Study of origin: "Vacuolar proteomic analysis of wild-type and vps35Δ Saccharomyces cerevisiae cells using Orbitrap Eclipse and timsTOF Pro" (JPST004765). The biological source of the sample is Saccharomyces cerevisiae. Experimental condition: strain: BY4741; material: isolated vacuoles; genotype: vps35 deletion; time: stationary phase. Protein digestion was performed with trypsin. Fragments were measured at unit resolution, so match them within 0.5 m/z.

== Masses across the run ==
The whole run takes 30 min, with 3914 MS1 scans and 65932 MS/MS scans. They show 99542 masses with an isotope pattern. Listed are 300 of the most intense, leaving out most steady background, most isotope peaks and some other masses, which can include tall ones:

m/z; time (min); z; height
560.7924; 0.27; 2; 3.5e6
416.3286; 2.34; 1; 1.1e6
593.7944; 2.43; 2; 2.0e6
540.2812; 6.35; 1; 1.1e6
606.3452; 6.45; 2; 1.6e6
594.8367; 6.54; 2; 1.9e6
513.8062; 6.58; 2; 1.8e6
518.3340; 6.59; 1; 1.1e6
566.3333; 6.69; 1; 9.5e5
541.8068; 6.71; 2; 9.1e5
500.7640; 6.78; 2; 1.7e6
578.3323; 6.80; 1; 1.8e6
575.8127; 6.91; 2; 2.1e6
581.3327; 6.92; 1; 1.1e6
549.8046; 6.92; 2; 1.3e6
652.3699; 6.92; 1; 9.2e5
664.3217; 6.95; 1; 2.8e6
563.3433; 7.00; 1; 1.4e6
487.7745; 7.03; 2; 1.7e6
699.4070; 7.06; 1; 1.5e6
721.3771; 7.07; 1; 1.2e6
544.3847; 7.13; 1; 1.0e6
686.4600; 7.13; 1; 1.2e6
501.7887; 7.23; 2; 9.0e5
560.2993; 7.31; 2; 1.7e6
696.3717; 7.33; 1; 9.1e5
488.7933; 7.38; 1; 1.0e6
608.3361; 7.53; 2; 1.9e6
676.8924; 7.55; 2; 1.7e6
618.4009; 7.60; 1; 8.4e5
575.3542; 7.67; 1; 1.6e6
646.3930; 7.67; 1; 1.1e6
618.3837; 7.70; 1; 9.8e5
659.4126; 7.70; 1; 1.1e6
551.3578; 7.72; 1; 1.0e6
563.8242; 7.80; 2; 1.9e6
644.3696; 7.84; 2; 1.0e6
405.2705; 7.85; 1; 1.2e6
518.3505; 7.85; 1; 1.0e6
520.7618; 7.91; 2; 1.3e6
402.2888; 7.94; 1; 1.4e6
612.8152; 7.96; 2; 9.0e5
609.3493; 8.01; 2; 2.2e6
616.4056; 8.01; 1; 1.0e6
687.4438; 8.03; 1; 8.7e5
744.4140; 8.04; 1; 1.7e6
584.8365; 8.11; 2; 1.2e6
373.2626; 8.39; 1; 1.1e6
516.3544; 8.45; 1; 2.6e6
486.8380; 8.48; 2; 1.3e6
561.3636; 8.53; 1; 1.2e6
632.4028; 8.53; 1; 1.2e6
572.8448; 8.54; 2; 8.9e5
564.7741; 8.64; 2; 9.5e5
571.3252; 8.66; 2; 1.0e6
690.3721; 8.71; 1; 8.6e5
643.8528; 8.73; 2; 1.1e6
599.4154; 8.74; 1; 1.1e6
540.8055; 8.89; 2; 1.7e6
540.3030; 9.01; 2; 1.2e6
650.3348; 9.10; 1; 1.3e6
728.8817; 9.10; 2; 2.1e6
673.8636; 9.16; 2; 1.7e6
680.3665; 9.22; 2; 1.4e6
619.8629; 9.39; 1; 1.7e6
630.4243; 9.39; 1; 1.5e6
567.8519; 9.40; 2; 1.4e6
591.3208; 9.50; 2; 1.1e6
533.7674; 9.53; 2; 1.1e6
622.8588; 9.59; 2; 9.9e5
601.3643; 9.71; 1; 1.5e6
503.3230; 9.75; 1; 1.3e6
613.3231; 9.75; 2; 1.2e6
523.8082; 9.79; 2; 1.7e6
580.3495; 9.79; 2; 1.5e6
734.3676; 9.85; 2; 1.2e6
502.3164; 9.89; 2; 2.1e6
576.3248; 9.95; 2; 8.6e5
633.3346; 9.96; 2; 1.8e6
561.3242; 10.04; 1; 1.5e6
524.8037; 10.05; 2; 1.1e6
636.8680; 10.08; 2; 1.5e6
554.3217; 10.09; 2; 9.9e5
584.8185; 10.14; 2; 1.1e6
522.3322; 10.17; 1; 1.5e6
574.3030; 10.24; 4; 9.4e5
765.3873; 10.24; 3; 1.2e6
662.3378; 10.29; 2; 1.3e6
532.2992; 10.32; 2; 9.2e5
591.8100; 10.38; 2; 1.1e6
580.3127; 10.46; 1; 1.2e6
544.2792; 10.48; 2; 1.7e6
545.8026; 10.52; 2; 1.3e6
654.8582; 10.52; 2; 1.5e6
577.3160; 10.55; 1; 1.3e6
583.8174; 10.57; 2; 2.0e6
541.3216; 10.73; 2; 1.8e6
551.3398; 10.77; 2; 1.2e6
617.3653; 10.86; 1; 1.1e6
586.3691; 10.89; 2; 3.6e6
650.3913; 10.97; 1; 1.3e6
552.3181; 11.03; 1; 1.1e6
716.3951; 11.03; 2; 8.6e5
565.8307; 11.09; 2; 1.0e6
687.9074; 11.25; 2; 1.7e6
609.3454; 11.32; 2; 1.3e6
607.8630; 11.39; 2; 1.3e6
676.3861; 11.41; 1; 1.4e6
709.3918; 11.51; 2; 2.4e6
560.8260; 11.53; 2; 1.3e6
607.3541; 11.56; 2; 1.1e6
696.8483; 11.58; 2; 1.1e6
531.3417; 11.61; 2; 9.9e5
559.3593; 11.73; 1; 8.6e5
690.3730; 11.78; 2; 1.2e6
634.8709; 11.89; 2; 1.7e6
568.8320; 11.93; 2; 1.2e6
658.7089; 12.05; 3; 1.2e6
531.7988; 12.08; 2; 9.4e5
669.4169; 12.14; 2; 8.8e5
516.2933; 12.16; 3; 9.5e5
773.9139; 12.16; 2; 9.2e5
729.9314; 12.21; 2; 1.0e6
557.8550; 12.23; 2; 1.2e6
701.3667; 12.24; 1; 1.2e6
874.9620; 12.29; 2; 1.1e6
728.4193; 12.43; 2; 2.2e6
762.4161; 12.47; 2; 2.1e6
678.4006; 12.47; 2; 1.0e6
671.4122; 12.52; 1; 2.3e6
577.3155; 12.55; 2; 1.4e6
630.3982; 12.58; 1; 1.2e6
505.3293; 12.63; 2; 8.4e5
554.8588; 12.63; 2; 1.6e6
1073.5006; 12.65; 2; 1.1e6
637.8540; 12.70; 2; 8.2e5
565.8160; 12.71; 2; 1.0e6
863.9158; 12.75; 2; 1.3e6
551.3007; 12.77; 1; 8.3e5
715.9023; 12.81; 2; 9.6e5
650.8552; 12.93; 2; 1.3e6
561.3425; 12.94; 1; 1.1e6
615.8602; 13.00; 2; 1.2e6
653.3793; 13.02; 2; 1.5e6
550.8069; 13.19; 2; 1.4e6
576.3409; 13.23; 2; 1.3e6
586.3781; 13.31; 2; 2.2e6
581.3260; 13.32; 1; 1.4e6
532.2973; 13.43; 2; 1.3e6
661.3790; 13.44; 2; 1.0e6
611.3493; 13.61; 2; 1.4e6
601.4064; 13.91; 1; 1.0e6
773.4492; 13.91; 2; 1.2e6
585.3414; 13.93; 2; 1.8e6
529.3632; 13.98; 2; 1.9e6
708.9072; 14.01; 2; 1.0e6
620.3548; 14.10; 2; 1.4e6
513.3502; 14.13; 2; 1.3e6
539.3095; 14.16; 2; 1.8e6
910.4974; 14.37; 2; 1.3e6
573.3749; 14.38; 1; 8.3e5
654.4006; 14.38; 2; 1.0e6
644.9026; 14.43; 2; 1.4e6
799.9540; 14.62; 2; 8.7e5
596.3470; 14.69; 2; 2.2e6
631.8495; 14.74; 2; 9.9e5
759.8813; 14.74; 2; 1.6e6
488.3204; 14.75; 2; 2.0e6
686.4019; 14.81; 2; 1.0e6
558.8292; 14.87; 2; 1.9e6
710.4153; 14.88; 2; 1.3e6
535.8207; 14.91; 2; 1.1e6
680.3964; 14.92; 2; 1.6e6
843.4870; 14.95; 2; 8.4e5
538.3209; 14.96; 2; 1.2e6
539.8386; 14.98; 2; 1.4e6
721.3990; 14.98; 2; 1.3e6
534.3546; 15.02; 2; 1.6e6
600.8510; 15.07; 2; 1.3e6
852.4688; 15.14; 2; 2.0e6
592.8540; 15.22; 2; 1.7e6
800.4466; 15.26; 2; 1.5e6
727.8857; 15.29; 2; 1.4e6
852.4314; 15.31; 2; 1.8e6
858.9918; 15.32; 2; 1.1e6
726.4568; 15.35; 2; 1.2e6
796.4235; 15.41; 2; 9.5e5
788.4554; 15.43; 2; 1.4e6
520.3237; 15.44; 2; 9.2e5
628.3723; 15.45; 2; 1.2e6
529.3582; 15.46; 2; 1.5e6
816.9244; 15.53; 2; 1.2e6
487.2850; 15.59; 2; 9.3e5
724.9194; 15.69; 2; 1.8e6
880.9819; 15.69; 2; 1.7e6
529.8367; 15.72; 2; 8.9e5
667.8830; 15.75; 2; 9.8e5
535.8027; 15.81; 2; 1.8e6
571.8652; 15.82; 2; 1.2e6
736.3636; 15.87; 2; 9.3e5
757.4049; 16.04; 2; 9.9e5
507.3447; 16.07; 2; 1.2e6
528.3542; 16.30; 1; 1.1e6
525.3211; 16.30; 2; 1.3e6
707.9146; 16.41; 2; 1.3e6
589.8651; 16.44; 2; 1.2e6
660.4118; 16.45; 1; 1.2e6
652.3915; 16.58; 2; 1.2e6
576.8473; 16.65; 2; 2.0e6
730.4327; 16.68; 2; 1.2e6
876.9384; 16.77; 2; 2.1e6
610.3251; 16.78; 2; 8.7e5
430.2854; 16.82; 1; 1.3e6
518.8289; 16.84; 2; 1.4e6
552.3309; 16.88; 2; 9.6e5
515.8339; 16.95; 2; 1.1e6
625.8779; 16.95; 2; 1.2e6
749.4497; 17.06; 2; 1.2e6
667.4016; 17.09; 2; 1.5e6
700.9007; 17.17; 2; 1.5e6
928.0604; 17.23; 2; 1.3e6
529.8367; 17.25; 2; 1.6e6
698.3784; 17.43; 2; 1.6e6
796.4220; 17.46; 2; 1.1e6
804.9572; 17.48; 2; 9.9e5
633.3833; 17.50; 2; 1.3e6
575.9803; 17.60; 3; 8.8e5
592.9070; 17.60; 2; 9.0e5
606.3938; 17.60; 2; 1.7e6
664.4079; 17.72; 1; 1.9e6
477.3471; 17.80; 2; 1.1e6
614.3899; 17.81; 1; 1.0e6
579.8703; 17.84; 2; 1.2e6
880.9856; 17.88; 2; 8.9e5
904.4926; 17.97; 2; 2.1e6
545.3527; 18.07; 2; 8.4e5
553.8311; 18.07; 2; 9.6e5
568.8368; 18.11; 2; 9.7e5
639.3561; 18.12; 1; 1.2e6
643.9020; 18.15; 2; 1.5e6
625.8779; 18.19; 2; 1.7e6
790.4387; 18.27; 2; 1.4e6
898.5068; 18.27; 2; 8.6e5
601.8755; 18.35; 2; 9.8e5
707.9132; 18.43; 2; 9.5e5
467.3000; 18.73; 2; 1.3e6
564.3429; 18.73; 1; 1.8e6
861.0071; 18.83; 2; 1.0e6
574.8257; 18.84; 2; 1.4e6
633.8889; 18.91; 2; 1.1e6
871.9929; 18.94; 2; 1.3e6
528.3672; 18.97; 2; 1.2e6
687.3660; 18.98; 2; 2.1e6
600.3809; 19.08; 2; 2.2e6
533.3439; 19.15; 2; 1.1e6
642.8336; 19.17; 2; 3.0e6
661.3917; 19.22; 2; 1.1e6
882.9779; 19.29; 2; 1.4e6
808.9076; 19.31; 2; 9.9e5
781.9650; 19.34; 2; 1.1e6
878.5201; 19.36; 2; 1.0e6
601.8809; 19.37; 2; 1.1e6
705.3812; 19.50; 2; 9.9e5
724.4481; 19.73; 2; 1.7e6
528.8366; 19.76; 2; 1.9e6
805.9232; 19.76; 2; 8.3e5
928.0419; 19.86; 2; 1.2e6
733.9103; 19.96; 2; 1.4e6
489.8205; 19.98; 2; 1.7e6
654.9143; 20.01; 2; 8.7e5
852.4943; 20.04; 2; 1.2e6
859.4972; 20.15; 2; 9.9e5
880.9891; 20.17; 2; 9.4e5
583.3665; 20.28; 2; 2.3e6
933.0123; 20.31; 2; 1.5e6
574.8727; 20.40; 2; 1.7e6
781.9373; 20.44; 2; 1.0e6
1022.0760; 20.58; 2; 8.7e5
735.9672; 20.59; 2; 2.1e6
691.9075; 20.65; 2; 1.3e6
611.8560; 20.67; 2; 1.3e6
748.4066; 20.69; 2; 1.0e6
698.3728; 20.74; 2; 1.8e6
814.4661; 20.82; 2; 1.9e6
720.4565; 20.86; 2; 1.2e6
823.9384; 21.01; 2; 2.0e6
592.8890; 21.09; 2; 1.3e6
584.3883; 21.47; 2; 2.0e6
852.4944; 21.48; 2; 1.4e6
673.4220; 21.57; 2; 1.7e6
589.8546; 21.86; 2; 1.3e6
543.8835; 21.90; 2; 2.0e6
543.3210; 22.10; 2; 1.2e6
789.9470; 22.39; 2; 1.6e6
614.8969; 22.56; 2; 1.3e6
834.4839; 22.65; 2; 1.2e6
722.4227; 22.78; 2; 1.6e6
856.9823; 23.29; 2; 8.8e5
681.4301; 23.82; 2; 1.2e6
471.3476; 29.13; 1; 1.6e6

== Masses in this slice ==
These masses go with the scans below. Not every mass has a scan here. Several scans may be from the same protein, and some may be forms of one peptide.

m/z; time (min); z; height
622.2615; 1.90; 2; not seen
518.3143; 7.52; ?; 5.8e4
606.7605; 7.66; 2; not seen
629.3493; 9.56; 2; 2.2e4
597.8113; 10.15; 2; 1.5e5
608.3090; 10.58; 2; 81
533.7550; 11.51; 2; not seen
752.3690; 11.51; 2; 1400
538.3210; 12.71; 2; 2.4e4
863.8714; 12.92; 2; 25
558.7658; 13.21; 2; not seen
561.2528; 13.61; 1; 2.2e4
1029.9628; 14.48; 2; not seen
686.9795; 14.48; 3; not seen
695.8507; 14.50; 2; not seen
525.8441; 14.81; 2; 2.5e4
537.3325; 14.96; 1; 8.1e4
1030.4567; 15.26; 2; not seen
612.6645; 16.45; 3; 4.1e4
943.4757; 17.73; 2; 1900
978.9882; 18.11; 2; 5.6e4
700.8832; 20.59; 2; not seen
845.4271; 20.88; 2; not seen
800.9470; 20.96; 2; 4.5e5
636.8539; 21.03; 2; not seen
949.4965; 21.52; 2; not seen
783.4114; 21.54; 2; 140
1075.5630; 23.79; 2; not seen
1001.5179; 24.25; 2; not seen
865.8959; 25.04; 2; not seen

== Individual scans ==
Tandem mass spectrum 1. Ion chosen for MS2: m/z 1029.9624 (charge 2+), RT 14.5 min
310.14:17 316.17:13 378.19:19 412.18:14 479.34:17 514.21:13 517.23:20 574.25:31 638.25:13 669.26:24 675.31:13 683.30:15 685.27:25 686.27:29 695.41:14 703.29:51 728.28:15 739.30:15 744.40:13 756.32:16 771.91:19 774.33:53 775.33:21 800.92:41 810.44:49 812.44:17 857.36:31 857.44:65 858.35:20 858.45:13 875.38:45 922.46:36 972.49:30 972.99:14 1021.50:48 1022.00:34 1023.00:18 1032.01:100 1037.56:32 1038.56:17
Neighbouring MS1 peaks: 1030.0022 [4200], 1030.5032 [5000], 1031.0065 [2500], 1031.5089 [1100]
Potential peptides:
1) DTENGGEATFGGIDESK[+57.0215]FK | likely, 65%
2) DTENGGEATFGGIDESKFK[+57.0215] | unlikely, 5%
Positional isomers that this scan does not fully resolve.
Protein: Saccharopepsin (PEP4, P07267), if the peptide is right
Fragment assignments (top candidate): 479.34 is y3 +K[+57.0215]FK; 695.41 is y5 +ES; 810.44 is y6 +D; 1037.56 is y9 +GGI; 771.91 is y14++; 857.44 is y16++ +NG; 972.49 is y18++ +TE; 517.23 is b5; 574.25 is b6 +G; 703.29 is b7 +E; 774.33 is b8 +A; 875.38 is b9 +T; 685.27 is b7-H2O; 686.27 is b7-NH3; 756.32 is b8-H2O; 675.31 is a7; 775.33 is b8 isotope; 1038.56 is y9 isotope

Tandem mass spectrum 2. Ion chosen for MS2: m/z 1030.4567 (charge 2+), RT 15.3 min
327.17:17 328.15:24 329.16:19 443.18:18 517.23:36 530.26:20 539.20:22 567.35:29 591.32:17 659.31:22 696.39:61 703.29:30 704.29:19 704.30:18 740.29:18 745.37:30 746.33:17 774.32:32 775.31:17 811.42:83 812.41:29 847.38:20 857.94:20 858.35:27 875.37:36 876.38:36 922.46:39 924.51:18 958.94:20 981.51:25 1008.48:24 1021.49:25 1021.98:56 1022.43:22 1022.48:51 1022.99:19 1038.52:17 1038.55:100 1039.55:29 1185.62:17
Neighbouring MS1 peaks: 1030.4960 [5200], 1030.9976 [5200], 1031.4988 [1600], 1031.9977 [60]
Potential peptides:
1) DTENGGEATFGGIDESK[+58.0055]FK | likely, 65%
2) DTENGGEATFGGIDESKFK[+58.0055] | unlikely, 5%
Positional isomers that this scan does not fully resolve.
Protein: Saccharopepsin (PEP4, P07267), if the peptide is right
Fragment assignments (top candidate): 567.35 is y4; 696.39 is y5 +E; 811.42 is y6 +D; 924.51 is y7 +I; 981.51 is y8 +G; 1038.55 is y9 +G; 1185.62 is y10 +F; 857.94 is y16++; 922.46 is y17++ +E; 517.23 is b5; 703.29 is b7 +GE; 774.32 is b8 +A; 875.37 is b9 +T; 1022.48 is b10 +F; 328.15 is b3-H2O; 443.18 is b4-NH3; 858.35 is b9-NH3; 847.38 is a9; 775.31 is b8 isotope; 812.41 is y6 isotope; 1039.55 is y9 isotope

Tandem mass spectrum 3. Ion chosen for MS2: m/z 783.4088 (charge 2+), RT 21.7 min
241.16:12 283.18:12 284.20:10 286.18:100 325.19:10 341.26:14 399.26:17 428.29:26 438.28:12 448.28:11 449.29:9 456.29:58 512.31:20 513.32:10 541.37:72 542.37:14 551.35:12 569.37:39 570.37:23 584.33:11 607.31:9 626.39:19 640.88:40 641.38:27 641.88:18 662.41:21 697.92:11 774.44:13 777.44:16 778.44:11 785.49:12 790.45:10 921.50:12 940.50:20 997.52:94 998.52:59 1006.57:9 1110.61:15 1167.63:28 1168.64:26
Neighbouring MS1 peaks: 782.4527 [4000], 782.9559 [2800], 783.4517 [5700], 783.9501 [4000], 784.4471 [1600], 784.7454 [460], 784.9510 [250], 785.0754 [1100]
Potential peptides:
1) DGILGLGYDTISVDK | confident, 99%
Protein: Saccharopepsin (PEP4, P07267)
Fragment assignments: 448.28 is y4; 662.41 is y6 +TI; 777.44 is y7 +D; 940.50 is y8 +Y; 997.52 is y9 +G; 1110.61 is y10 +L; 1167.63 is y11 +G; 584.33 is y11++; 640.88 is y12++ +L; 286.18 is b3 +DGI; 399.26 is b4 +L; 456.29 is b5 +G; 569.37 is b6 +L; 626.39 is b7 +G; 438.28 is b5-H2O; 551.35 is b6-H2O; 428.29 is a5; 541.37 is a6; 774.44 is precursor-H2O++; 998.52 is y9 isotope; 1168.64 is y11 isotope

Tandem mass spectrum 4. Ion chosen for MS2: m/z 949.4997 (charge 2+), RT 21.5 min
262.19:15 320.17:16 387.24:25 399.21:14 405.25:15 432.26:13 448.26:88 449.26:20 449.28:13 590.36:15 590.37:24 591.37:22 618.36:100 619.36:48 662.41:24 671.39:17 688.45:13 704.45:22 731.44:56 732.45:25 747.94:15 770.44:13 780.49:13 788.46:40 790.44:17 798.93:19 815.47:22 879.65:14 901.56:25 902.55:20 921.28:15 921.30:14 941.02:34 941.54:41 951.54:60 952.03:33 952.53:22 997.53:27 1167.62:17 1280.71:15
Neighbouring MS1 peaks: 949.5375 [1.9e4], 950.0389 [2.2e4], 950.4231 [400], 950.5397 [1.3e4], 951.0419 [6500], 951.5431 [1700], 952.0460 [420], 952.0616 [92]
Against scan 3, the neutral mass is about 332.18 Da heavier. Recurring here: scan 3's y6, y9 and y11. Shifted by that mass: scan 3's b3 to 618.36 (b6 here), b4 to 731.44 (b7 here), b5 to 788.46 (b8 here), b6 to 901.56 (b9 here).
Potential peptides:
1) GKFDGILGLGYDTISVDK | probable, 90%
Protein: Saccharopepsin (PEP4, P07267)
Fragment assignments: 262.19 is y2 +DK; 662.41 is y6; 997.53 is y9 +GYD; 1167.62 is y11 +GL; 1280.71 is y12 +L; 921.28 is y17++; 618.36 is b6; 731.44 is b7 +L; 788.46 is b8 +G; 901.56 is b9 +L; 688.45 is y13-H2O++; 770.44 is b8-H2O; 590.37 is a6; 448.26 is y4 or b4; 619.36 is b6 isotope; 732.45 is b7 isotope

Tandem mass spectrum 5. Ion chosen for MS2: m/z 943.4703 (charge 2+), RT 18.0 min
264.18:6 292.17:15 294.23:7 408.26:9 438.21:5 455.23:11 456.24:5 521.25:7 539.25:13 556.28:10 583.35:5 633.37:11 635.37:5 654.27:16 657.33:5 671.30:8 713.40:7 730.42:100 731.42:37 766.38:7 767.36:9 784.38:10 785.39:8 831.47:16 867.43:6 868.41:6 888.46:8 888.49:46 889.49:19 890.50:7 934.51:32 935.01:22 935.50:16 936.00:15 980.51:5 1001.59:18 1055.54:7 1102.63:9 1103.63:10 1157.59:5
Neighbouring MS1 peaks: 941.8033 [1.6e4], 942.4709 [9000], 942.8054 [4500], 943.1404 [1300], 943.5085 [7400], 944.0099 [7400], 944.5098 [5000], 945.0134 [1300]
Potential peptides:
1) QYYTDITLGTPPQNFK | confident, 99%
Protein: Saccharopepsin (PEP4, P07267)
Fragment assignments: 294.23 is y2 +FK; 408.26 is y3 +N; 633.37 is y5 +PQ; 730.42 is y6 +P; 831.47 is y7 +T; 888.49 is y8 +G; 1001.59 is y9 +L; 1102.63 is y10 +T; 292.17 is b2 +QY; 455.23 is b3 +Y; 556.28 is b4 +T; 671.30 is b5 +D; 784.38 is b6 +I; 1055.54 is b9 +TLG; 713.40 is y6-NH3; 438.21 is b3-NH3; 539.25 is b4-NH3; 654.27 is b5-NH3; 766.38 is b6-H2O; 767.36 is b6-NH3; 867.43 is b7-H2O; 980.51 is b8-H2O; 264.18 is a2; 934.51 is precursor-H2O++; 731.42 is y6 isotope; 889.49 is y8 isotope

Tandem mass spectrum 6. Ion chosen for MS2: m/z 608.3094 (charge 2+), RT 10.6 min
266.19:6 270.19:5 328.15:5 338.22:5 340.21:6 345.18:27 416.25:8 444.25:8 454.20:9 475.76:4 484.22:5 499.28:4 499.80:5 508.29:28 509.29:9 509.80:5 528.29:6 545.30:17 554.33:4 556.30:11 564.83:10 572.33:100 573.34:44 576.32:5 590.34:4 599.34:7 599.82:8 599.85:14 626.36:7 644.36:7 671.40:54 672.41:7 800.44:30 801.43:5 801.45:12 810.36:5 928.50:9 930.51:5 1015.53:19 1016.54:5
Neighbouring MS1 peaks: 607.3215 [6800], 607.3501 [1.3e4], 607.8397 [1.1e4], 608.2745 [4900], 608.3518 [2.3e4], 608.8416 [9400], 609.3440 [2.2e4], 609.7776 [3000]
Potential peptides:
1) SLSQEVPHYR | confident, 99%
Protein: Casein kinase II subunit beta (CKB1, P43639)
Fragment assignments: 338.22 is y2 +YR; 572.33 is y4 +PH; 671.40 is y5 +V; 800.44 is y6 +E; 928.50 is y7 +Q; 1015.53 is y8 +S; 508.29 is y8++; 564.83 is y9++ +L; 416.25 is b4; 545.30 is b5 +E; 644.36 is b6 +V; 554.33 is y4-H2O; 499.28 is y8-H2O++; 270.19 is b3-H2O; 528.29 is b5-NH3; 626.36 is b6-H2O; 599.34 is precursor-H2O++; 573.34 is y4 isotope; 672.41 is y5 isotope; 801.43 is y6 isotope; 1016.54 is y8 isotope

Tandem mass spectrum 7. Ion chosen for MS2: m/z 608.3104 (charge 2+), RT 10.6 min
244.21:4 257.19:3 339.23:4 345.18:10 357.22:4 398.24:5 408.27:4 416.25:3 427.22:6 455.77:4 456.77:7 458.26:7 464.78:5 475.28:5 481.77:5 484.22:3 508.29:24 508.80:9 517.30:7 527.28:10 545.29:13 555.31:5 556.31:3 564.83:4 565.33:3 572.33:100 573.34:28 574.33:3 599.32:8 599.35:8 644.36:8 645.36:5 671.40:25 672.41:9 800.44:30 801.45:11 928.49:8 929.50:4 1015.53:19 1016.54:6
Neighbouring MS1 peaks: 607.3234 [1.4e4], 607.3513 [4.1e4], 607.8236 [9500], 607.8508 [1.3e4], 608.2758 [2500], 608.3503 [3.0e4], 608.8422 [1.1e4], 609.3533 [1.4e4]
Same precursor as scan 6 and at about the same time. Recurring here: scan 6's b6, y4, y5, y6, y7, y8, y8++ and y9++.
Potential peptides:
1) SLSQEVPHYR | confident, 99%
Protein: Casein kinase II subunit beta (CKB1, P43639)
Fragment assignments: 475.28 is y3 +HYR; 572.33 is y4 +P; 671.40 is y5 +V; 800.44 is y6 +E; 928.49 is y7 +Q; 464.78 is y7++; 1015.53 is y8 +S; 508.29 is y8++; 564.83 is y9++ +L; 416.25 is b4; 545.29 is b5 +E; 644.36 is b6 +V; 458.26 is y3-NH3; 555.31 is y4-NH3; 398.24 is b4-H2O; 527.28 is b5-H2O; 517.30 is a5; 599.35 is precursor-H2O++; 573.34 is y4 isotope; 672.41 is y5 isotope; 801.45 is y6 isotope; 929.50 is y7 isotope; 1016.54 is y8 isotope

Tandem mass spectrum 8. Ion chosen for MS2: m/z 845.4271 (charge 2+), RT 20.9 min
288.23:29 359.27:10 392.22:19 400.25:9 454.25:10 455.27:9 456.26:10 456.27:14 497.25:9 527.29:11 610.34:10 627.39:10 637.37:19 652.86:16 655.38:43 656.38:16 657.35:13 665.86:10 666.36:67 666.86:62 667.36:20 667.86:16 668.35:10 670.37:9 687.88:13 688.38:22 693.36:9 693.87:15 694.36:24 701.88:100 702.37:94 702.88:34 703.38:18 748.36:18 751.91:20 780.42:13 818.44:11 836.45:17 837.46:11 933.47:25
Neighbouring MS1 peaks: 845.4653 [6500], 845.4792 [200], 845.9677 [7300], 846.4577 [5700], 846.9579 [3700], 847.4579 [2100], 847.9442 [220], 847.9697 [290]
Potential peptides:
1) KYYSIYDLGNNAVGL | likely, 80%
Protein: Saccharopepsin (PEP4, P07267), if the peptide is right
Fragment assignments: 288.23 is y3 +VGL; 359.27 is y4 +A; 655.38 is b5; 818.44 is b6 +Y; 933.47 is b7 +D; 666.36 is b11++; 701.88 is b12++ +A; 456.27 is y5-NH3; 637.37 is b5-H2O; 627.39 is a5 or y7-NH3; 836.45 is precursor-H2O++; 656.38 is b5 isotope

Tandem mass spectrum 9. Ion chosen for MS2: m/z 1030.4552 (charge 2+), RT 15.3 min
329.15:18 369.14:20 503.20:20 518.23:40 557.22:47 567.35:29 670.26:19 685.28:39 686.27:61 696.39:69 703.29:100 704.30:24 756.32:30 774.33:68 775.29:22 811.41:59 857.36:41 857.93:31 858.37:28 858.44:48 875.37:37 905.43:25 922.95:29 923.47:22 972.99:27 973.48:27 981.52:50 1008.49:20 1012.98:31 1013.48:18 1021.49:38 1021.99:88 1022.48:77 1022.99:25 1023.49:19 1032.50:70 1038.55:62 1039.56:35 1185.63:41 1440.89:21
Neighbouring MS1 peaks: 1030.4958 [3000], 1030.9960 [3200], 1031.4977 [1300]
Potential peptides:
1) DTENGGEATFGGIDESK[+58.0055]FK | likely, 65%
2) DTENGGEATFGGIDESKFK[+58.0055] | unlikely, 5%
Positional isomers that this scan does not fully resolve.
Protein: Saccharopepsin (PEP4, P07267), if the peptide is right
Fragment assignments (top candidate): 567.35 is y4; 696.39 is y5 +E; 811.41 is y6 +D; 981.52 is y8 +GI; 1038.55 is y9 +G; 1185.63 is y10 +F; 857.93 is y16++; 972.99 is y18++ +TE; 703.29 is b7; 774.33 is b8 +A; 875.37 is b9 +T; 1022.48 is b10 +F; 329.15 is b3-NH3; 557.22 is b6-NH3; 685.28 is b7-H2O; 686.27 is b7-NH3; 756.32 is b8-H2O; 857.36 is b9-H2O; 1021.49 is precursor-H2O++; 704.30 is b7 isotope; 775.29 is b8 isotope; 1039.56 is y9 isotope

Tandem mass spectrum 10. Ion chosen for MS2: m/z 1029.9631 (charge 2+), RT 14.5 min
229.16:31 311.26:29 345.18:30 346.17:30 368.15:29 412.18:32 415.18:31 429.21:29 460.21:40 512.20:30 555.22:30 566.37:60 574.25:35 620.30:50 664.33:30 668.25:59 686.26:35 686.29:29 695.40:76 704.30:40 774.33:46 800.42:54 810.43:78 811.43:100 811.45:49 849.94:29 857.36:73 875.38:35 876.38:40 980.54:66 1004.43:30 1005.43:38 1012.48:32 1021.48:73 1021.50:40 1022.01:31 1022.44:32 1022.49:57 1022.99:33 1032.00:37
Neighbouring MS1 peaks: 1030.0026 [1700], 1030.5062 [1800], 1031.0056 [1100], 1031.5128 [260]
Potential peptides:
1) DTENGGEATFGGIDESK[+57.0215]FK | likely, 70%
Protein: Saccharopepsin (PEP4, P07267), if the peptide is right
Fragment assignments: 566.37 is y4; 695.40 is y5 +E; 810.43 is y6 +D; 980.54 is y8 +GI; 800.42 is y15++; 346.17 is b3 +DTE; 460.21 is b4 +N; 574.25 is b6 +GG; 774.33 is b8 +EA; 875.38 is b9 +T; 686.26 is b7-NH3; 1004.43 is b10-H2O; 857.36 is b9-H2O or y16++

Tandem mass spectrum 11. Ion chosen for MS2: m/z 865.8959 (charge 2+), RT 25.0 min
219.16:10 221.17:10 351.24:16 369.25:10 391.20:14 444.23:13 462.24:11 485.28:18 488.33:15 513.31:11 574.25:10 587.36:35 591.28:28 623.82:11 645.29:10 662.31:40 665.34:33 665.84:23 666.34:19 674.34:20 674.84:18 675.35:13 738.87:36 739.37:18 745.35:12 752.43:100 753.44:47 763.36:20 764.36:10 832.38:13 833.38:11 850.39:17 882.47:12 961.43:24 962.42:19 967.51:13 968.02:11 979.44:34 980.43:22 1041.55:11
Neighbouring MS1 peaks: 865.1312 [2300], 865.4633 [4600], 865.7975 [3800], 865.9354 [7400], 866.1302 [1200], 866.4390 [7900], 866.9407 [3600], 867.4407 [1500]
Potential peptides:
1) QDFAEATSEPGLTFAF | confident, 99%
Protein: Saccharopepsin (PEP4, P07267)
Fragment assignments: 485.28 is y4; 752.43 is y7 +PGL; 391.20 is b3 +QDF; 462.24 is b4 +A; 591.28 is b5 +E; 662.31 is b6 +A; 763.36 is b7 +T; 850.39 is b8 +S; 979.44 is b9 +E; 219.16 is y2-H2O; 444.23 is b4-H2O; 574.25 is b5-NH3; 645.29 is b6-NH3; 745.35 is b7-H2O; 832.38 is b8-H2O; 961.43 is b9-H2O; 753.44 is y7 isotope; 764.36 is b7 isotope; 980.43 is b9 isotope

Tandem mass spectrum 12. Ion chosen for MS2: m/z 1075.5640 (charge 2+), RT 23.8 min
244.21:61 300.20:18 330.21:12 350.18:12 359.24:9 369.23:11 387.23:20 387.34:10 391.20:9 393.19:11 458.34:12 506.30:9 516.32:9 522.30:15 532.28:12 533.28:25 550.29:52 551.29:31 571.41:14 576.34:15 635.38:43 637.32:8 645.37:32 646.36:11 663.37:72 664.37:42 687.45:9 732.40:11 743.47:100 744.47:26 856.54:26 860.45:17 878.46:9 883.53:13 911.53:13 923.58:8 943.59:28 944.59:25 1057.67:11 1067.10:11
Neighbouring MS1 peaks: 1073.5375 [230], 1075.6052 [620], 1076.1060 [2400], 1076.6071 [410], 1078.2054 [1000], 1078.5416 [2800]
Potential peptides:
1) SLEGYISQDTLSIGDLTIPK | confident, 99%
Protein: Saccharopepsin (PEP4, P07267)
Fragment assignments: 244.21 is y2 +PK; 458.34 is y4 +TI; 571.41 is y5 +L; 743.47 is y7 +GD; 856.54 is y8 +I; 943.59 is y9 +S; 330.21 is b3 +SLE; 387.23 is b4 +G; 550.29 is b5 +Y; 663.37 is b6 +I; 878.46 is b8 +SQ; 369.23 is b4-H2O; 532.28 is b5-H2O; 645.37 is b6-H2O; 732.40 is b7-H2O; 860.45 is b8-H2O; 359.24 is a4; 522.30 is a5; 635.38 is a6; 646.36 is b6-H2O isotope

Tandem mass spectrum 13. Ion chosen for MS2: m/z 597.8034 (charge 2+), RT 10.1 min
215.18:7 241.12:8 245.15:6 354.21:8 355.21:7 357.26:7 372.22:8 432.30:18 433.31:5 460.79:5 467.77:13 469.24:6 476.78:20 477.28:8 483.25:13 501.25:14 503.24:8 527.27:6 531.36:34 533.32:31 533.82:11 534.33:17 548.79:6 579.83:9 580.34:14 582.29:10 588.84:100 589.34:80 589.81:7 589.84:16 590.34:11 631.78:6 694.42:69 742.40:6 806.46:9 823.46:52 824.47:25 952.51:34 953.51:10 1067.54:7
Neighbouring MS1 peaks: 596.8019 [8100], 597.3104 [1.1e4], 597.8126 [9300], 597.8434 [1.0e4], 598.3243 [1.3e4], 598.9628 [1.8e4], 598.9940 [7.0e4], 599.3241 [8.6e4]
Potential peptides:
1) ELEEYVERK | confident, 99%
Protein: Casein kinase II subunit beta (CKB1, P43639)
Fragment assignments: 432.30 is y3 +ERK; 531.36 is y4 +V; 694.42 is y5 +Y; 823.46 is y6 +E; 952.51 is y7 +E; 476.78 is y7++; 533.32 is y8++ +L; 372.22 is b3 +ELE; 501.25 is b4 +E; 806.46 is y6-NH3; 467.77 is y7-H2O++; 354.21 is b3-H2O; 483.25 is b4-H2O; 215.18 is a2; 588.84 is precursor-H2O++; 433.31 is y3 isotope; 824.47 is y6 isotope; 953.51 is y7 isotope

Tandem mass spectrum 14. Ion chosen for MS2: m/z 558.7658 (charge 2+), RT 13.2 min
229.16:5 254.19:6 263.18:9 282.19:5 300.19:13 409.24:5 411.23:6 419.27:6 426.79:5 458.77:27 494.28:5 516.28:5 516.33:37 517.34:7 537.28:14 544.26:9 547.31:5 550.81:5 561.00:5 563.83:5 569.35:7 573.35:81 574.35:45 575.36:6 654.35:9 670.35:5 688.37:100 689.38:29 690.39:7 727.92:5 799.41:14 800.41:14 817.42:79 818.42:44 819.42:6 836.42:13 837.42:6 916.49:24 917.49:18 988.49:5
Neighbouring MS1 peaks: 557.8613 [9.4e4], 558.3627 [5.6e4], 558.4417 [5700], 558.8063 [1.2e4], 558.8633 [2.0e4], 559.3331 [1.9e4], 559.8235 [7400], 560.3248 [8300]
Potential peptides: no peptide assigned

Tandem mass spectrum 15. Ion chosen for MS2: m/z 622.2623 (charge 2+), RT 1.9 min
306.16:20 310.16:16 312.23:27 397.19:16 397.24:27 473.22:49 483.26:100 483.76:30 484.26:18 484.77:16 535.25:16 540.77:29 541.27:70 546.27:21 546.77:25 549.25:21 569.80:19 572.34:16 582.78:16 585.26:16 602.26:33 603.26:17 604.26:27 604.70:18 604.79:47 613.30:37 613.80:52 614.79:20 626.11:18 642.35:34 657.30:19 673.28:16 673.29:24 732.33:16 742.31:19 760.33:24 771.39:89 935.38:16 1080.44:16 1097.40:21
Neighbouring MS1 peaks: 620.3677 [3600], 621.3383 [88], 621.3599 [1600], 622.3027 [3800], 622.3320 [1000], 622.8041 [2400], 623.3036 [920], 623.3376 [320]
Potential peptides:
1) YDH[+57.0215]EASSSYK | likely, 75%
Protein: Saccharopepsin (PEP4, P07267), if the peptide is right
Fragment assignments: 310.16 is y2 +YK; 397.24 is y3 +S; 484.26 is y4 +S; 642.35 is y6 +AS; 771.39 is y7 +E; 483.26 is y8++ +H[+57.0215]; 1080.44 is y9 +D; 540.77 is y9++; 473.22 is b3 +YDH[+57.0215]; 602.26 is b4 +E; 673.29 is b5 +A; 760.33 is b6 +S; 1097.40 is b9 +SSY; 549.25 is b9++; 585.26 is b4-NH3; 742.31 is b6-H2O; 732.33 is a6; 613.30 is precursor-H2O++; 603.26 is b4 isotope

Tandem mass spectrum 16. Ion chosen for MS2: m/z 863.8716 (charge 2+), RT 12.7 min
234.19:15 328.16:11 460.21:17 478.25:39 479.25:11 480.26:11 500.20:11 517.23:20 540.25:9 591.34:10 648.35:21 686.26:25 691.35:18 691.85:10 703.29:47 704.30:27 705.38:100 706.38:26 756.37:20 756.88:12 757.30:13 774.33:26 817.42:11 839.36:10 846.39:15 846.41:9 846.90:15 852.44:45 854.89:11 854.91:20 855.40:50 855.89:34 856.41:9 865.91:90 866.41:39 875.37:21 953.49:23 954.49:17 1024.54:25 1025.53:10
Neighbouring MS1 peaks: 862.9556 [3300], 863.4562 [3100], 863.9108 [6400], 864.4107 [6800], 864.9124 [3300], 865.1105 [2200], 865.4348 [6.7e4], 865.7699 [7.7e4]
Potential peptides:
1) DTENGGEATFGGIDESK | confident, 99%
Protein: Saccharopepsin (PEP4, P07267)
Fragment assignments: 234.19 is y2 +SK; 478.25 is y4 +DE; 591.34 is y5 +I; 648.35 is y6 +G; 705.38 is y7 +G; 852.44 is y8 +F; 953.49 is y9 +T; 1024.54 is y10 +A; 691.35 is y14++; 460.21 is b4; 517.23 is b5 +G; 703.29 is b7 +GE; 774.33 is b8 +A; 875.37 is b9 +T; 328.16 is b3-H2O; 500.20 is b5-NH3; 686.26 is b7-NH3; 854.91 is precursor-H2O++; 479.25 is y4 isotope; 704.30 is b7 isotope; 706.38 is y7 isotope; 954.49 is y9 isotope; 1025.53 is y10 isotope

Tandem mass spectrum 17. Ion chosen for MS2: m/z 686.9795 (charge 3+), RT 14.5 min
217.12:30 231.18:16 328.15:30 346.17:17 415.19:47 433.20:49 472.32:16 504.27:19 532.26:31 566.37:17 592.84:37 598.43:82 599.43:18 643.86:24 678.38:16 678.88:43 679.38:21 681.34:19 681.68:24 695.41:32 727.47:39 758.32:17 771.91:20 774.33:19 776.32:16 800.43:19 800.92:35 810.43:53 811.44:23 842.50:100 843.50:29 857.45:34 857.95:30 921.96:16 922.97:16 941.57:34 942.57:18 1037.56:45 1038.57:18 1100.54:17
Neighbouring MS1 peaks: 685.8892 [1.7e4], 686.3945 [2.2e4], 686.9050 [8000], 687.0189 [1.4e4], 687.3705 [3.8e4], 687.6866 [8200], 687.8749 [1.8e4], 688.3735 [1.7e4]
Relative to scan 16, the neutral mass is about 332.19 Da heavier. Shared peaks include scan 16's b8. Shifted by that mass, divided by the ion's charge: that scan's y2 to 566.37 (y4 here), y4 to 810.43 (y6 here), y7 to 1037.56 (y9 here), y14++ to 857.45 (y16++ here).
Potential peptides:
1) DTENGGEATFGGIDESK[+57.0215]FK | likely, 65%
2) DTENGGEATFGGIDESKFK[+57.0215] | unlikely, 5%
Positional isomers that this scan does not fully resolve.
Protein: Saccharopepsin (PEP4, P07267), if the peptide is right
Fragment assignments (top candidate): 566.37 is y4; 695.41 is y5 +E; 810.43 is y6 +D; 1037.56 is y9 +GGI; 592.84 is y10++ +F; 678.88 is y12++ +AT; 771.91 is y14++ +GE; 800.43 is y15++ +G; 857.45 is y16++ +N; 921.96 is y17++ +E; 217.12 is b2 +DT; 346.17 is b3 +E; 774.33 is b8; 678.38 is y5-NH3; 328.15 is b3-H2O; 681.34 is precursor-H2O+++; 811.44 is y6 isotope; 1038.57 is y9 isotope

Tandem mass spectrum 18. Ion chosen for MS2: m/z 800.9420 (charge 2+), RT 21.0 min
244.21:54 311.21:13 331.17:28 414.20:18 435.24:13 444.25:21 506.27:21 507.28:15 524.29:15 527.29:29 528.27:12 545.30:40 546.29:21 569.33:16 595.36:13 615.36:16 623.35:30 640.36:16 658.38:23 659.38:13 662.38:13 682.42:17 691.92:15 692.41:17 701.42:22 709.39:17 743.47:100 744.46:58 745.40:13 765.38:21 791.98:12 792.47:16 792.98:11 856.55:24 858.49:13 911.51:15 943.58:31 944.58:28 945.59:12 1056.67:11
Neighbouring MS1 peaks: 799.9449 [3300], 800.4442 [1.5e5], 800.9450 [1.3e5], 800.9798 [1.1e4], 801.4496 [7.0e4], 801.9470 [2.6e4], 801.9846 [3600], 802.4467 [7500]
Against scan 12, this peptide measures about 549.24 Da lighter. The peaks in common include scan 12's y2, y7, y8 and y9.
Potential peptides:
1) ISQDTLSIGDLTIPK | confident, 99%
Protein: Saccharopepsin (PEP4, P07267)
Fragment assignments: 244.21 is y2 +PK; 743.47 is y7; 856.55 is y8 +I; 943.58 is y9 +S; 1056.67 is y10 +L; 444.25 is b4; 545.30 is b5 +T; 658.38 is b6 +L; 858.49 is b8 +SI; 311.21 is b3-H2O; 527.29 is b5-H2O; 640.36 is b6-H2O; 791.98 is precursor-H2O++; 744.46 is y7 isotope

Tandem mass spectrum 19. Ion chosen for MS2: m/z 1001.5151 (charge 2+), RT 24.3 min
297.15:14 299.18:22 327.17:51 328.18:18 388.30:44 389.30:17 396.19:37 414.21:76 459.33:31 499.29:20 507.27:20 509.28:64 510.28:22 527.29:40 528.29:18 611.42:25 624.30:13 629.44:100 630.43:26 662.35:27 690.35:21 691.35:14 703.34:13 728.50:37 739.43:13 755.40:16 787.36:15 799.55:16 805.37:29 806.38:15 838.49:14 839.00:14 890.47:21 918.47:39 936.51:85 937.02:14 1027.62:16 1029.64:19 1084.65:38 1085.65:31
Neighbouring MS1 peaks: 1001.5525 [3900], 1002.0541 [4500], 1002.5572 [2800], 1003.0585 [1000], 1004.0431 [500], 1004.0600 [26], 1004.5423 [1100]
Potential peptides:
1) YYSIYDLGNNAVGLAK[+57.0215]AI | likely, 70%
Protein: Saccharopepsin (PEP4, P07267), if the peptide is right
Fragment assignments: 388.30 is y3 +K[+57.0215]AI; 459.33 is y4 +A; 629.44 is y6 +GL; 728.50 is y7 +V; 799.55 is y8 +A; 1027.62 is y10 +NN; 1084.65 is y11 +G; 838.49 is y16++; 327.17 is b2 +YY; 414.21 is b3 +S; 527.29 is b4 +I; 690.35 is b5 +Y; 805.37 is b6 +D; 918.47 is b7 +L; 611.42 is y6-H2O; 396.19 is b3-H2O; 509.28 is b4-H2O; 787.36 is b6-H2O; 299.18 is a2; 499.29 is a4; 662.35 is a5; 890.47 is a7; 510.28 is b4-H2O isotope; 528.29 is b4 isotope; 630.43 is y6 isotope; 806.38 is b6 isotope; 1085.65 is y11 isotope

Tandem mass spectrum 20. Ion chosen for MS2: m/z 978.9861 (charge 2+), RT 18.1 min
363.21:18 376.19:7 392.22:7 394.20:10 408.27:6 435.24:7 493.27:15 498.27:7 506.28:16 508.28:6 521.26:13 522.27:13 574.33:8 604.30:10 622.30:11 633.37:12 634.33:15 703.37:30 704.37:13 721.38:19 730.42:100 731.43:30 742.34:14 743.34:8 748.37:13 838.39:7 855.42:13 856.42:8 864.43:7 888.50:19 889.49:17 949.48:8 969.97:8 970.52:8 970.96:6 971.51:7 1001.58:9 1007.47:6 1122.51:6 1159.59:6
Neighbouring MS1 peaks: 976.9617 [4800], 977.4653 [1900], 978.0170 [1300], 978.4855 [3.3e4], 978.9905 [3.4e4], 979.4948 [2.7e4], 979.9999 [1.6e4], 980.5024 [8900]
Compared with scan 5, the neutral mass is about 71.03 Da heavier. Shared peaks include scan 5's y3, y5, y6, y8 and y9. Shifted by that mass: scan 5's b2 to 363.21 (b3 here), b5 to 742.34 (b6 here), b6 to 855.42 (b7 here).
Potential peptides:
1) AQYYTDITLGTPPQNFK | confident, 99%
Protein: Saccharopepsin (PEP4, P07267)
Fragment assignments: 408.27 is y3 +NFK; 633.37 is y5 +PQ; 730.42 is y6 +P; 888.50 is y8 +GT; 1001.58 is y9 +L; 363.21 is b3 +AQY; 742.34 is b6 +YTD; 855.42 is b7 +I; 508.28 is b4-H2O; 838.39 is b7-NH3; 498.27 is a4; 969.97 is precursor-H2O++; 731.43 is y6 isotope; 743.34 is b6 isotope; 856.42 is b7 isotope

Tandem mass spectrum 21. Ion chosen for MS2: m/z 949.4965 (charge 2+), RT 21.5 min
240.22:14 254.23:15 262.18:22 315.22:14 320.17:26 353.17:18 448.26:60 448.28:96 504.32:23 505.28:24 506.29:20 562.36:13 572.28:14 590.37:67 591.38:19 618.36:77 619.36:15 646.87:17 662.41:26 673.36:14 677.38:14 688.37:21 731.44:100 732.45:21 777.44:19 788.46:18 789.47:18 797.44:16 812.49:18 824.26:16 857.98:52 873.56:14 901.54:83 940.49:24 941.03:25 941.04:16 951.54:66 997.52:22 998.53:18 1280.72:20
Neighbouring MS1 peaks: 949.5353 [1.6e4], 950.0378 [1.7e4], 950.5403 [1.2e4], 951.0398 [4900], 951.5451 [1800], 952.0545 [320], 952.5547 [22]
The same precursor as scan 4 and at about the same time. Shared peaks include scan 4's b6, b7, b8, b9, y2, y6, y9 and y12.
Potential peptides:
1) GKFDGILGLGYDTISVDK | confident, 99%
Protein: Saccharopepsin (PEP4, P07267)
Fragment assignments: 262.18 is y2 +DK; 662.41 is y6; 777.44 is y7 +D; 997.52 is y9 +GY; 1280.72 is y12 +LGL; 505.28 is b5; 618.36 is b6 +I; 731.44 is b7 +L; 788.46 is b8 +G; 901.54 is b9 +L; 688.37 is y13-H2O++; 315.22 is b3-H2O; 590.37 is a6; 873.56 is a9; 448.26 is y4 or b4; 619.36 is b6 isotope; 732.45 is b7 isotope

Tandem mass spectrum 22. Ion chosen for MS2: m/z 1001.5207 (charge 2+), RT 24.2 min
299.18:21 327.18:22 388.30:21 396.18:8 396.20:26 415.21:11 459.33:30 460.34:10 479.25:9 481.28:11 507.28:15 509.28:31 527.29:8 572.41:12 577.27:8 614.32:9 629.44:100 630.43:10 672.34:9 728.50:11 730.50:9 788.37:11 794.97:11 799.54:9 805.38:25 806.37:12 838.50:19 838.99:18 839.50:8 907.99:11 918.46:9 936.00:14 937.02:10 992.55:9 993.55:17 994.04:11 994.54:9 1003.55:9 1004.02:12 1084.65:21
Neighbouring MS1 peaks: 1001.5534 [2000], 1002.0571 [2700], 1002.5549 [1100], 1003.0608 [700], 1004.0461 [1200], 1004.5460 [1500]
Potential peptides:
1) YYSIYDLGNNAVGLAK[+57.0215]AI | likely, 70%
Protein: Saccharopepsin (PEP4, P07267), if the peptide is right
Fragment assignments: 388.30 is y3 +K[+57.0215]AI; 459.33 is y4 +A; 572.41 is y5 +L; 629.44 is y6 +G; 728.50 is y7 +V; 799.54 is y8 +A; 1084.65 is y11 +GNN; 794.97 is y15++; 838.50 is y16++ +S; 327.18 is b2 +YY; 527.29 is b4 +SI; 805.38 is b6 +YD; 918.46 is b7 +L; 936.00 is b17++; 396.20 is b3-H2O; 509.28 is b4-H2O; 672.34 is b5-H2O; 299.18 is a2; 992.55 is precursor-H2O++; 460.34 is y4 isotope; 630.43 is y6 isotope; 806.37 is b6 isotope

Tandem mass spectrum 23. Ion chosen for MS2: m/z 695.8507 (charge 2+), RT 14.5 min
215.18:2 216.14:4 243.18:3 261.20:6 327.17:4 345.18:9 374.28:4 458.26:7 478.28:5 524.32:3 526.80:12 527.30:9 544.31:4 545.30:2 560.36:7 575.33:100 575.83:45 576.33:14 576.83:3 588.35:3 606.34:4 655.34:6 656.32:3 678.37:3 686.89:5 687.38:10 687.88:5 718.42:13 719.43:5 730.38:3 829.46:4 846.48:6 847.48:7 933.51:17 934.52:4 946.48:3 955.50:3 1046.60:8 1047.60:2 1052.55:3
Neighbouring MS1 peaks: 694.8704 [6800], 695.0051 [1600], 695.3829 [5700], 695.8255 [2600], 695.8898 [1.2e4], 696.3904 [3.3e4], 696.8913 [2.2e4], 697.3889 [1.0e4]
Potential peptides:
1) NTELSQGTWLNK | confident, 99%
Protein: Regulation of enolase protein 1 (REE1, P40893)
Fragment assignments: 261.20 is y2 +NK; 374.28 is y3 +L; 560.36 is y4 +W; 718.42 is y6 +GT; 846.48 is y7 +Q; 933.51 is y8 +S; 1046.60 is y9 +L; 588.35 is y10++ +E; 216.14 is b2 +NT; 345.18 is b3 +E; 458.26 is b4 +L; 545.30 is b5 +S; 730.38 is b7 +QG; 243.18 is y2-H2O; 829.46 is y7-NH3; 327.17 is b3-H2O; 527.30 is b5-H2O; 655.34 is b6-H2O; 686.89 is precursor-H2O++; 719.43 is y6 isotope; 934.52 is y8 isotope; 1047.60 is y9 isotope

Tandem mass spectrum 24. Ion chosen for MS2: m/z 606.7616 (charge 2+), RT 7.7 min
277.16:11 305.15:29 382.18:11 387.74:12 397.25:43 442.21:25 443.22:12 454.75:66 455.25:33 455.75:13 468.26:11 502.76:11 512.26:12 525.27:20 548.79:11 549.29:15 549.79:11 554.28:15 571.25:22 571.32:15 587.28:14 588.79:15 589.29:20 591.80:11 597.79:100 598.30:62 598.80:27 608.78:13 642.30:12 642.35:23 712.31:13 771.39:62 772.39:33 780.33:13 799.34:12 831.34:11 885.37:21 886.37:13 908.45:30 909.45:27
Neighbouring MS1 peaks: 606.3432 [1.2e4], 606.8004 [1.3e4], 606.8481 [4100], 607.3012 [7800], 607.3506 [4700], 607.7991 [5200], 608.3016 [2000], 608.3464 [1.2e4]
Potential peptides:
1) [+26.0157]-YDHEASSSYK | probable, 85%
Protein: Saccharopepsin (PEP4, P07267)
Fragment assignments: 397.25 is y3 +SYK; 642.35 is y6 +ASS; 771.39 is y7 +E; 908.45 is y8 +H; 454.75 is y8++; 512.26 is y9++ +D; 305.15 is b2 +[+26.0157]-YD; 442.21 is b3 +H; 554.28 is y5-NH3; 885.37 is b8-H2O; 277.16 is a2; 571.25 is b4 or y5; 597.79 is precursor-H2O++; 772.39 is y7 isotope; 886.37 is b8-H2O isotope

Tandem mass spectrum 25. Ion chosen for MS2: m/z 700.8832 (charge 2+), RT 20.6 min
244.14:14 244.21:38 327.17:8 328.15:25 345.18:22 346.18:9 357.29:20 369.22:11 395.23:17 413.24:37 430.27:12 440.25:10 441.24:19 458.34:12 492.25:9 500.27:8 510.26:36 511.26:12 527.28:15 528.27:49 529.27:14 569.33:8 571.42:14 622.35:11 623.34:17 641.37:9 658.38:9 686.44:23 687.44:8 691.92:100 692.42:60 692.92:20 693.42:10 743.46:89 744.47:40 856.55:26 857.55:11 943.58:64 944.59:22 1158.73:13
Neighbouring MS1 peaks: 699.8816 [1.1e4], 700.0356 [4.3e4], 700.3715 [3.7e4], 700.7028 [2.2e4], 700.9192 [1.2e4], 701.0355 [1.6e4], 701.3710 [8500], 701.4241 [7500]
Against scan 18, this peptide measures about 200.12 Da lighter. The peaks in common include that scan's y2, y7, y8 and y9. Shifted by that mass: that scan's b5 to 345.18 (b3 here), b8 to 658.38 (b6 here).
Potential peptides:
1) QDTLSIGDLTIPK | confident, 99%
Protein: Saccharopepsin (PEP4, P07267)
Fragment assignments: 244.21 is y2 +PK; 357.29 is y3 +I; 571.42 is y5 +LT; 686.44 is y6 +D; 743.46 is y7 +G; 856.55 is y8 +I; 943.58 is y9 +S; 345.18 is b3 +QDT; 658.38 is b6 +LSI; 327.17 is b3-H2O; 328.15 is b3-NH3; 440.25 is b4-H2O; 441.24 is b4-NH3; 527.28 is b5-H2O; 528.27 is b5-NH3; 641.37 is b6-NH3; 430.27 is a4; 458.34 is y4 or b4; 691.92 is precursor-H2O++; 529.27 is b5-NH3 isotope; 687.44 is y6 isotope; 744.47 is y7 isotope; 857.55 is y8 isotope; 944.59 is y9 isotope

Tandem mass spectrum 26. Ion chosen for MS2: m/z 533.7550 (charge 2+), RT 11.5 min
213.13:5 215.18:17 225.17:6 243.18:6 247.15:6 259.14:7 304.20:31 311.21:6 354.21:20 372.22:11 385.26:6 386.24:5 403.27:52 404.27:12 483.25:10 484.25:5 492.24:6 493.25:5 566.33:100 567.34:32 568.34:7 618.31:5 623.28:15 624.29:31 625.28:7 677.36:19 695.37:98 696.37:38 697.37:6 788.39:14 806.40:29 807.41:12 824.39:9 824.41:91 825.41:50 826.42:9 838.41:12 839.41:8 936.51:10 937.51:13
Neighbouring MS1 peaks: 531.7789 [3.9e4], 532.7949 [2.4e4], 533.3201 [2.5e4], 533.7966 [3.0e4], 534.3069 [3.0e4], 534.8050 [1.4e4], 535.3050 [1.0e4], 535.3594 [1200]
Against scan 13, the neutral mass is about 128.10 Da lighter. The peaks in common include that scan's b3. Shifted by that mass: that scan's y3 to 304.20 (y2 here), y4 to 403.27 (y3 here), y5 to 566.33 (y4 here), y6 to 695.37 (y5 here), y7 to 824.41 (y6 here).
Potential peptides:
1) ELEEYVER | confident, 99%
Protein: Casein kinase II subunit beta (CKB1, P43639)
Fragment assignments: 304.20 is y2 +ER; 403.27 is y3 +V; 566.33 is y4 +Y; 695.37 is y5 +E; 824.41 is y6 +E; 937.51 is y7 +L; 243.18 is b2 +EL; 372.22 is b3 +E; 385.26 is y3-H2O; 677.36 is y5-H2O; 806.40 is y6-H2O; 225.17 is b2-H2O; 354.21 is b3-H2O; 483.25 is b4-H2O; 215.18 is a2; 404.27 is y3 isotope; 567.34 is y4 isotope; 696.37 is y5 isotope; 825.41 is y6 isotope

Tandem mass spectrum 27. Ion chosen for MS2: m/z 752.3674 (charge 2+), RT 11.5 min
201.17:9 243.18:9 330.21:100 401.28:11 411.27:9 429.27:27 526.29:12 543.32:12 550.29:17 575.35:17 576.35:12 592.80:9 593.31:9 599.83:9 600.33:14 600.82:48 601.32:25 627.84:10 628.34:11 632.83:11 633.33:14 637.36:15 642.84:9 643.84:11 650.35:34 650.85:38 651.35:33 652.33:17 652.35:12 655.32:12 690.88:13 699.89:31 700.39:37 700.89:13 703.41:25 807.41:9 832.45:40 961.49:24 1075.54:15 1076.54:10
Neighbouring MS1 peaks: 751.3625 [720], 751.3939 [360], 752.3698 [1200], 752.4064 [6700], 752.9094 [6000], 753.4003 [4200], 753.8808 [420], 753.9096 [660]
Potential peptides:
1) SIEVNEEQDRVVS | confident, 99%
Protein: Ribosome assembly protein RRB1 (RRB1, Q04225)
Fragment assignments: 575.35 is y5; 703.41 is y6 +Q; 832.45 is y7 +E; 961.49 is y8 +E; 1075.54 is y9 +N; 201.17 is b2 +SI; 330.21 is b3 +E; 429.27 is b4 +V; 543.32 is b5 +N; 600.82 is b10++; 650.35 is b11++ +V; 411.27 is b4-H2O; 526.29 is b5-NH3; 655.32 is b6-NH3; 401.28 is a4; 699.89 is b12++ or y12-H2O++; 1076.54 is y9 isotope

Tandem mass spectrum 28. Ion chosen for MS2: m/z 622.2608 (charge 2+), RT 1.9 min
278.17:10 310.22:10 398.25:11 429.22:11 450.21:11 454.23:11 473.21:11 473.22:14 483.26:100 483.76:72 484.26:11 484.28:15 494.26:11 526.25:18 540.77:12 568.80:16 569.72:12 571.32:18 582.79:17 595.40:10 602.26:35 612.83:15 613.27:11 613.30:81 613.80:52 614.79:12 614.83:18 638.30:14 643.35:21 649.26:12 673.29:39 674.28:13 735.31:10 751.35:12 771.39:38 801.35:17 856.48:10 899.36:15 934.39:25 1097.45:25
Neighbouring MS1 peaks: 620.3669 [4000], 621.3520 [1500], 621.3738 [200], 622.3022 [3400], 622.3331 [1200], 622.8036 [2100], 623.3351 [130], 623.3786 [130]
Potential peptides:
1) YDH[+57.0215]EASSSYK | likely, 75%
Protein: Saccharopepsin (PEP4, P07267), if the peptide is right
Fragment assignments: 310.22 is y2 +YK; 484.28 is y4 +SS; 571.32 is y5 +S; 771.39 is y7 +EA; 483.26 is y8++ +H[+57.0215]; 540.77 is y9++ +D; 473.22 is b3 +YDH[+57.0215]; 602.26 is b4 +E; 673.29 is b5 +A; 934.39 is b8 +SSS; 1097.45 is b9 +Y; 613.30 is precursor-H2O++; 674.28 is b5 isotope

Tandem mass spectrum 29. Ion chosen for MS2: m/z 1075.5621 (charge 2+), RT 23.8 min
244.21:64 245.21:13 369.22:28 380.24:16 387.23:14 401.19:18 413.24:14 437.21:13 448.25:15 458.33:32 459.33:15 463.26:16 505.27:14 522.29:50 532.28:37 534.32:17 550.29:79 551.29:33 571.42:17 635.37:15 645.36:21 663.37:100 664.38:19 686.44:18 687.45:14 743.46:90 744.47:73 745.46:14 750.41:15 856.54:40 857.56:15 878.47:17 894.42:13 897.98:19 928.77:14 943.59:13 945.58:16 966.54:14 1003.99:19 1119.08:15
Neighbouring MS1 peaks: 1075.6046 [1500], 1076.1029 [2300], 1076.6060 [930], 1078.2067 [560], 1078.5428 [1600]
Same precursor as scan 12 and at about the same time. The peaks in common include that scan's b6, b8, y2, y4, y5, y7, y8 and y9.
Potential peptides:
1) SLEGYISQDTLSIGDLTIPK | confident, 99%
Protein: Saccharopepsin (PEP4, P07267)
Fragment assignments: 244.21 is y2 +PK; 458.33 is y4 +TI; 571.42 is y5 +L; 686.44 is y6 +D; 743.46 is y7 +G; 856.54 is y8 +I; 943.59 is y9 +S; 387.23 is b4; 550.29 is b5 +Y; 663.37 is b6 +I; 750.41 is b7 +S; 878.47 is b8 +Q; 966.54 is y18-H2O++; 369.22 is b4-H2O; 532.28 is b5-H2O; 645.36 is b6-H2O; 522.29 is a5; 635.37 is a6; 551.29 is b5 isotope; 664.38 is b6 isotope; 857.56 is y8 isotope

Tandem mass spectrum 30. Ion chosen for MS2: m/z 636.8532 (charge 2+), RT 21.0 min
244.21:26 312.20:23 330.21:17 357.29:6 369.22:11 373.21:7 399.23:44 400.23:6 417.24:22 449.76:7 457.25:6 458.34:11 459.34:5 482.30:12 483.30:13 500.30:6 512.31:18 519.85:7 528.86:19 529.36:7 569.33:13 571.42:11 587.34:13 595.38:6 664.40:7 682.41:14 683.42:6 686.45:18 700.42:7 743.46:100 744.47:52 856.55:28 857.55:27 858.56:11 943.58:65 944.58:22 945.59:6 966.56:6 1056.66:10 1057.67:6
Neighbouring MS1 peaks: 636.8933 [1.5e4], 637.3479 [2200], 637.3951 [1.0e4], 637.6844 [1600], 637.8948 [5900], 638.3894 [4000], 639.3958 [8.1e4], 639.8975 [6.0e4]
Relative to scan 25, the neutral mass is about 128.06 Da lighter. The peaks in common include scan 25's y2, y3, y5, y6, y7, y8 and y9.
Potential peptides:
1) DTLSIGDLTIPK | confident, 99%
Protein: Saccharopepsin (PEP4, P07267)
Fragment assignments: 244.21 is y2 +PK; 357.29 is y3 +I; 458.34 is y4 +T; 571.42 is y5 +L; 686.45 is y6 +D; 743.46 is y7 +G; 856.55 is y8 +I; 943.58 is y9 +S; 1056.66 is y10 +L; 528.86 is y10++; 330.21 is b3 +DTL; 417.24 is b4 +S; 587.34 is b6 +IG; 519.85 is y10-H2O++; 312.20 is b3-H2O; 399.23 is b4-H2O; 512.31 is b5-H2O; 569.33 is b6-H2O; 744.47 is y7 isotope; 944.58 is y9 isotope; 1057.67 is y10 isotope

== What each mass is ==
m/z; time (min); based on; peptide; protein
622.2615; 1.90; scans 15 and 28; YDH[+57.0215]EASSSYK (uncertain); PEP4, if the peptide is right
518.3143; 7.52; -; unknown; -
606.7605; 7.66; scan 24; [+26.0157]-YDHEASSSYK; PEP4
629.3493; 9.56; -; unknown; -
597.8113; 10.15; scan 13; ELEEYVERK; CKB1
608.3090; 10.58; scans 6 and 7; SLSQEVPHYR; CKB1
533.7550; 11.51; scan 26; ELEEYVER; CKB1
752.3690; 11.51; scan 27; SIEVNEEQDRVVS; RRB1
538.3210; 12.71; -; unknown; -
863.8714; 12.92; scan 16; DTENGGEATFGGIDESK; PEP4
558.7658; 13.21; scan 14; unknown; -
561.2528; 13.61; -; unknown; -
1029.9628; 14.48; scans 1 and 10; DTENGGEATFGGIDESK[+57.0215]FK (uncertain); PEP4, if the peptide is right
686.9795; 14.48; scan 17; DTENGGEATFGGIDESK[+57.0215]FK (uncertain); PEP4, if the peptide is right
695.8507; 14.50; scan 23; NTELSQGTWLNK; REE1
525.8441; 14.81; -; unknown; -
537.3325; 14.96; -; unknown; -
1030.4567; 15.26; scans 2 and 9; DTENGGEATFGGIDESK[+58.0055]FK (uncertain); PEP4, if the peptide is right
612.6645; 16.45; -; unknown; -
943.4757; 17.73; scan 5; QYYTDITLGTPPQNFK; PEP4
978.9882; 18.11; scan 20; AQYYTDITLGTPPQNFK; PEP4
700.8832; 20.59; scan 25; QDTLSIGDLTIPK; PEP4
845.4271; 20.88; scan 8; KYYSIYDLGNNAVGL (uncertain); PEP4, if the peptide is right
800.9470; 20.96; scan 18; ISQDTLSIGDLTIPK; PEP4
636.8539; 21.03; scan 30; DTLSIGDLTIPK; PEP4
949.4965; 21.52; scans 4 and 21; GKFDGILGLGYDTISVDK; PEP4
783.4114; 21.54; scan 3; DGILGLGYDTISVDK; PEP4
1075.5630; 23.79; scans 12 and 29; SLEGYISQDTLSIGDLTIPK; PEP4
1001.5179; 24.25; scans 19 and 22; YYSIYDLGNNAVGLAK[+57.0215]AI (uncertain); PEP4, if the peptide is right
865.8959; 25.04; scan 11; QDFAEATSEPGLTFAF; PEP4

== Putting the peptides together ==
- Scans 3, 4, 5, 11, 12, 16, 18, 20, 21, 24, 25, 29 and 30: 11 peptides of Saccharopepsin (PEP4, P07267). These scans cover residues 89-105, 133-142, 156-209 and 238-254 of its 405 residues. Scans 1, 2, 8, 9, 10, 15, 17, 19, 22 and 28 may belong here too.
- Scans 6, 7, 13 and 26: 3 peptides of Casein kinase II subunit beta (CKB1, P43639). These scans cover residues 55-64 and 220-228 of its 278 residues.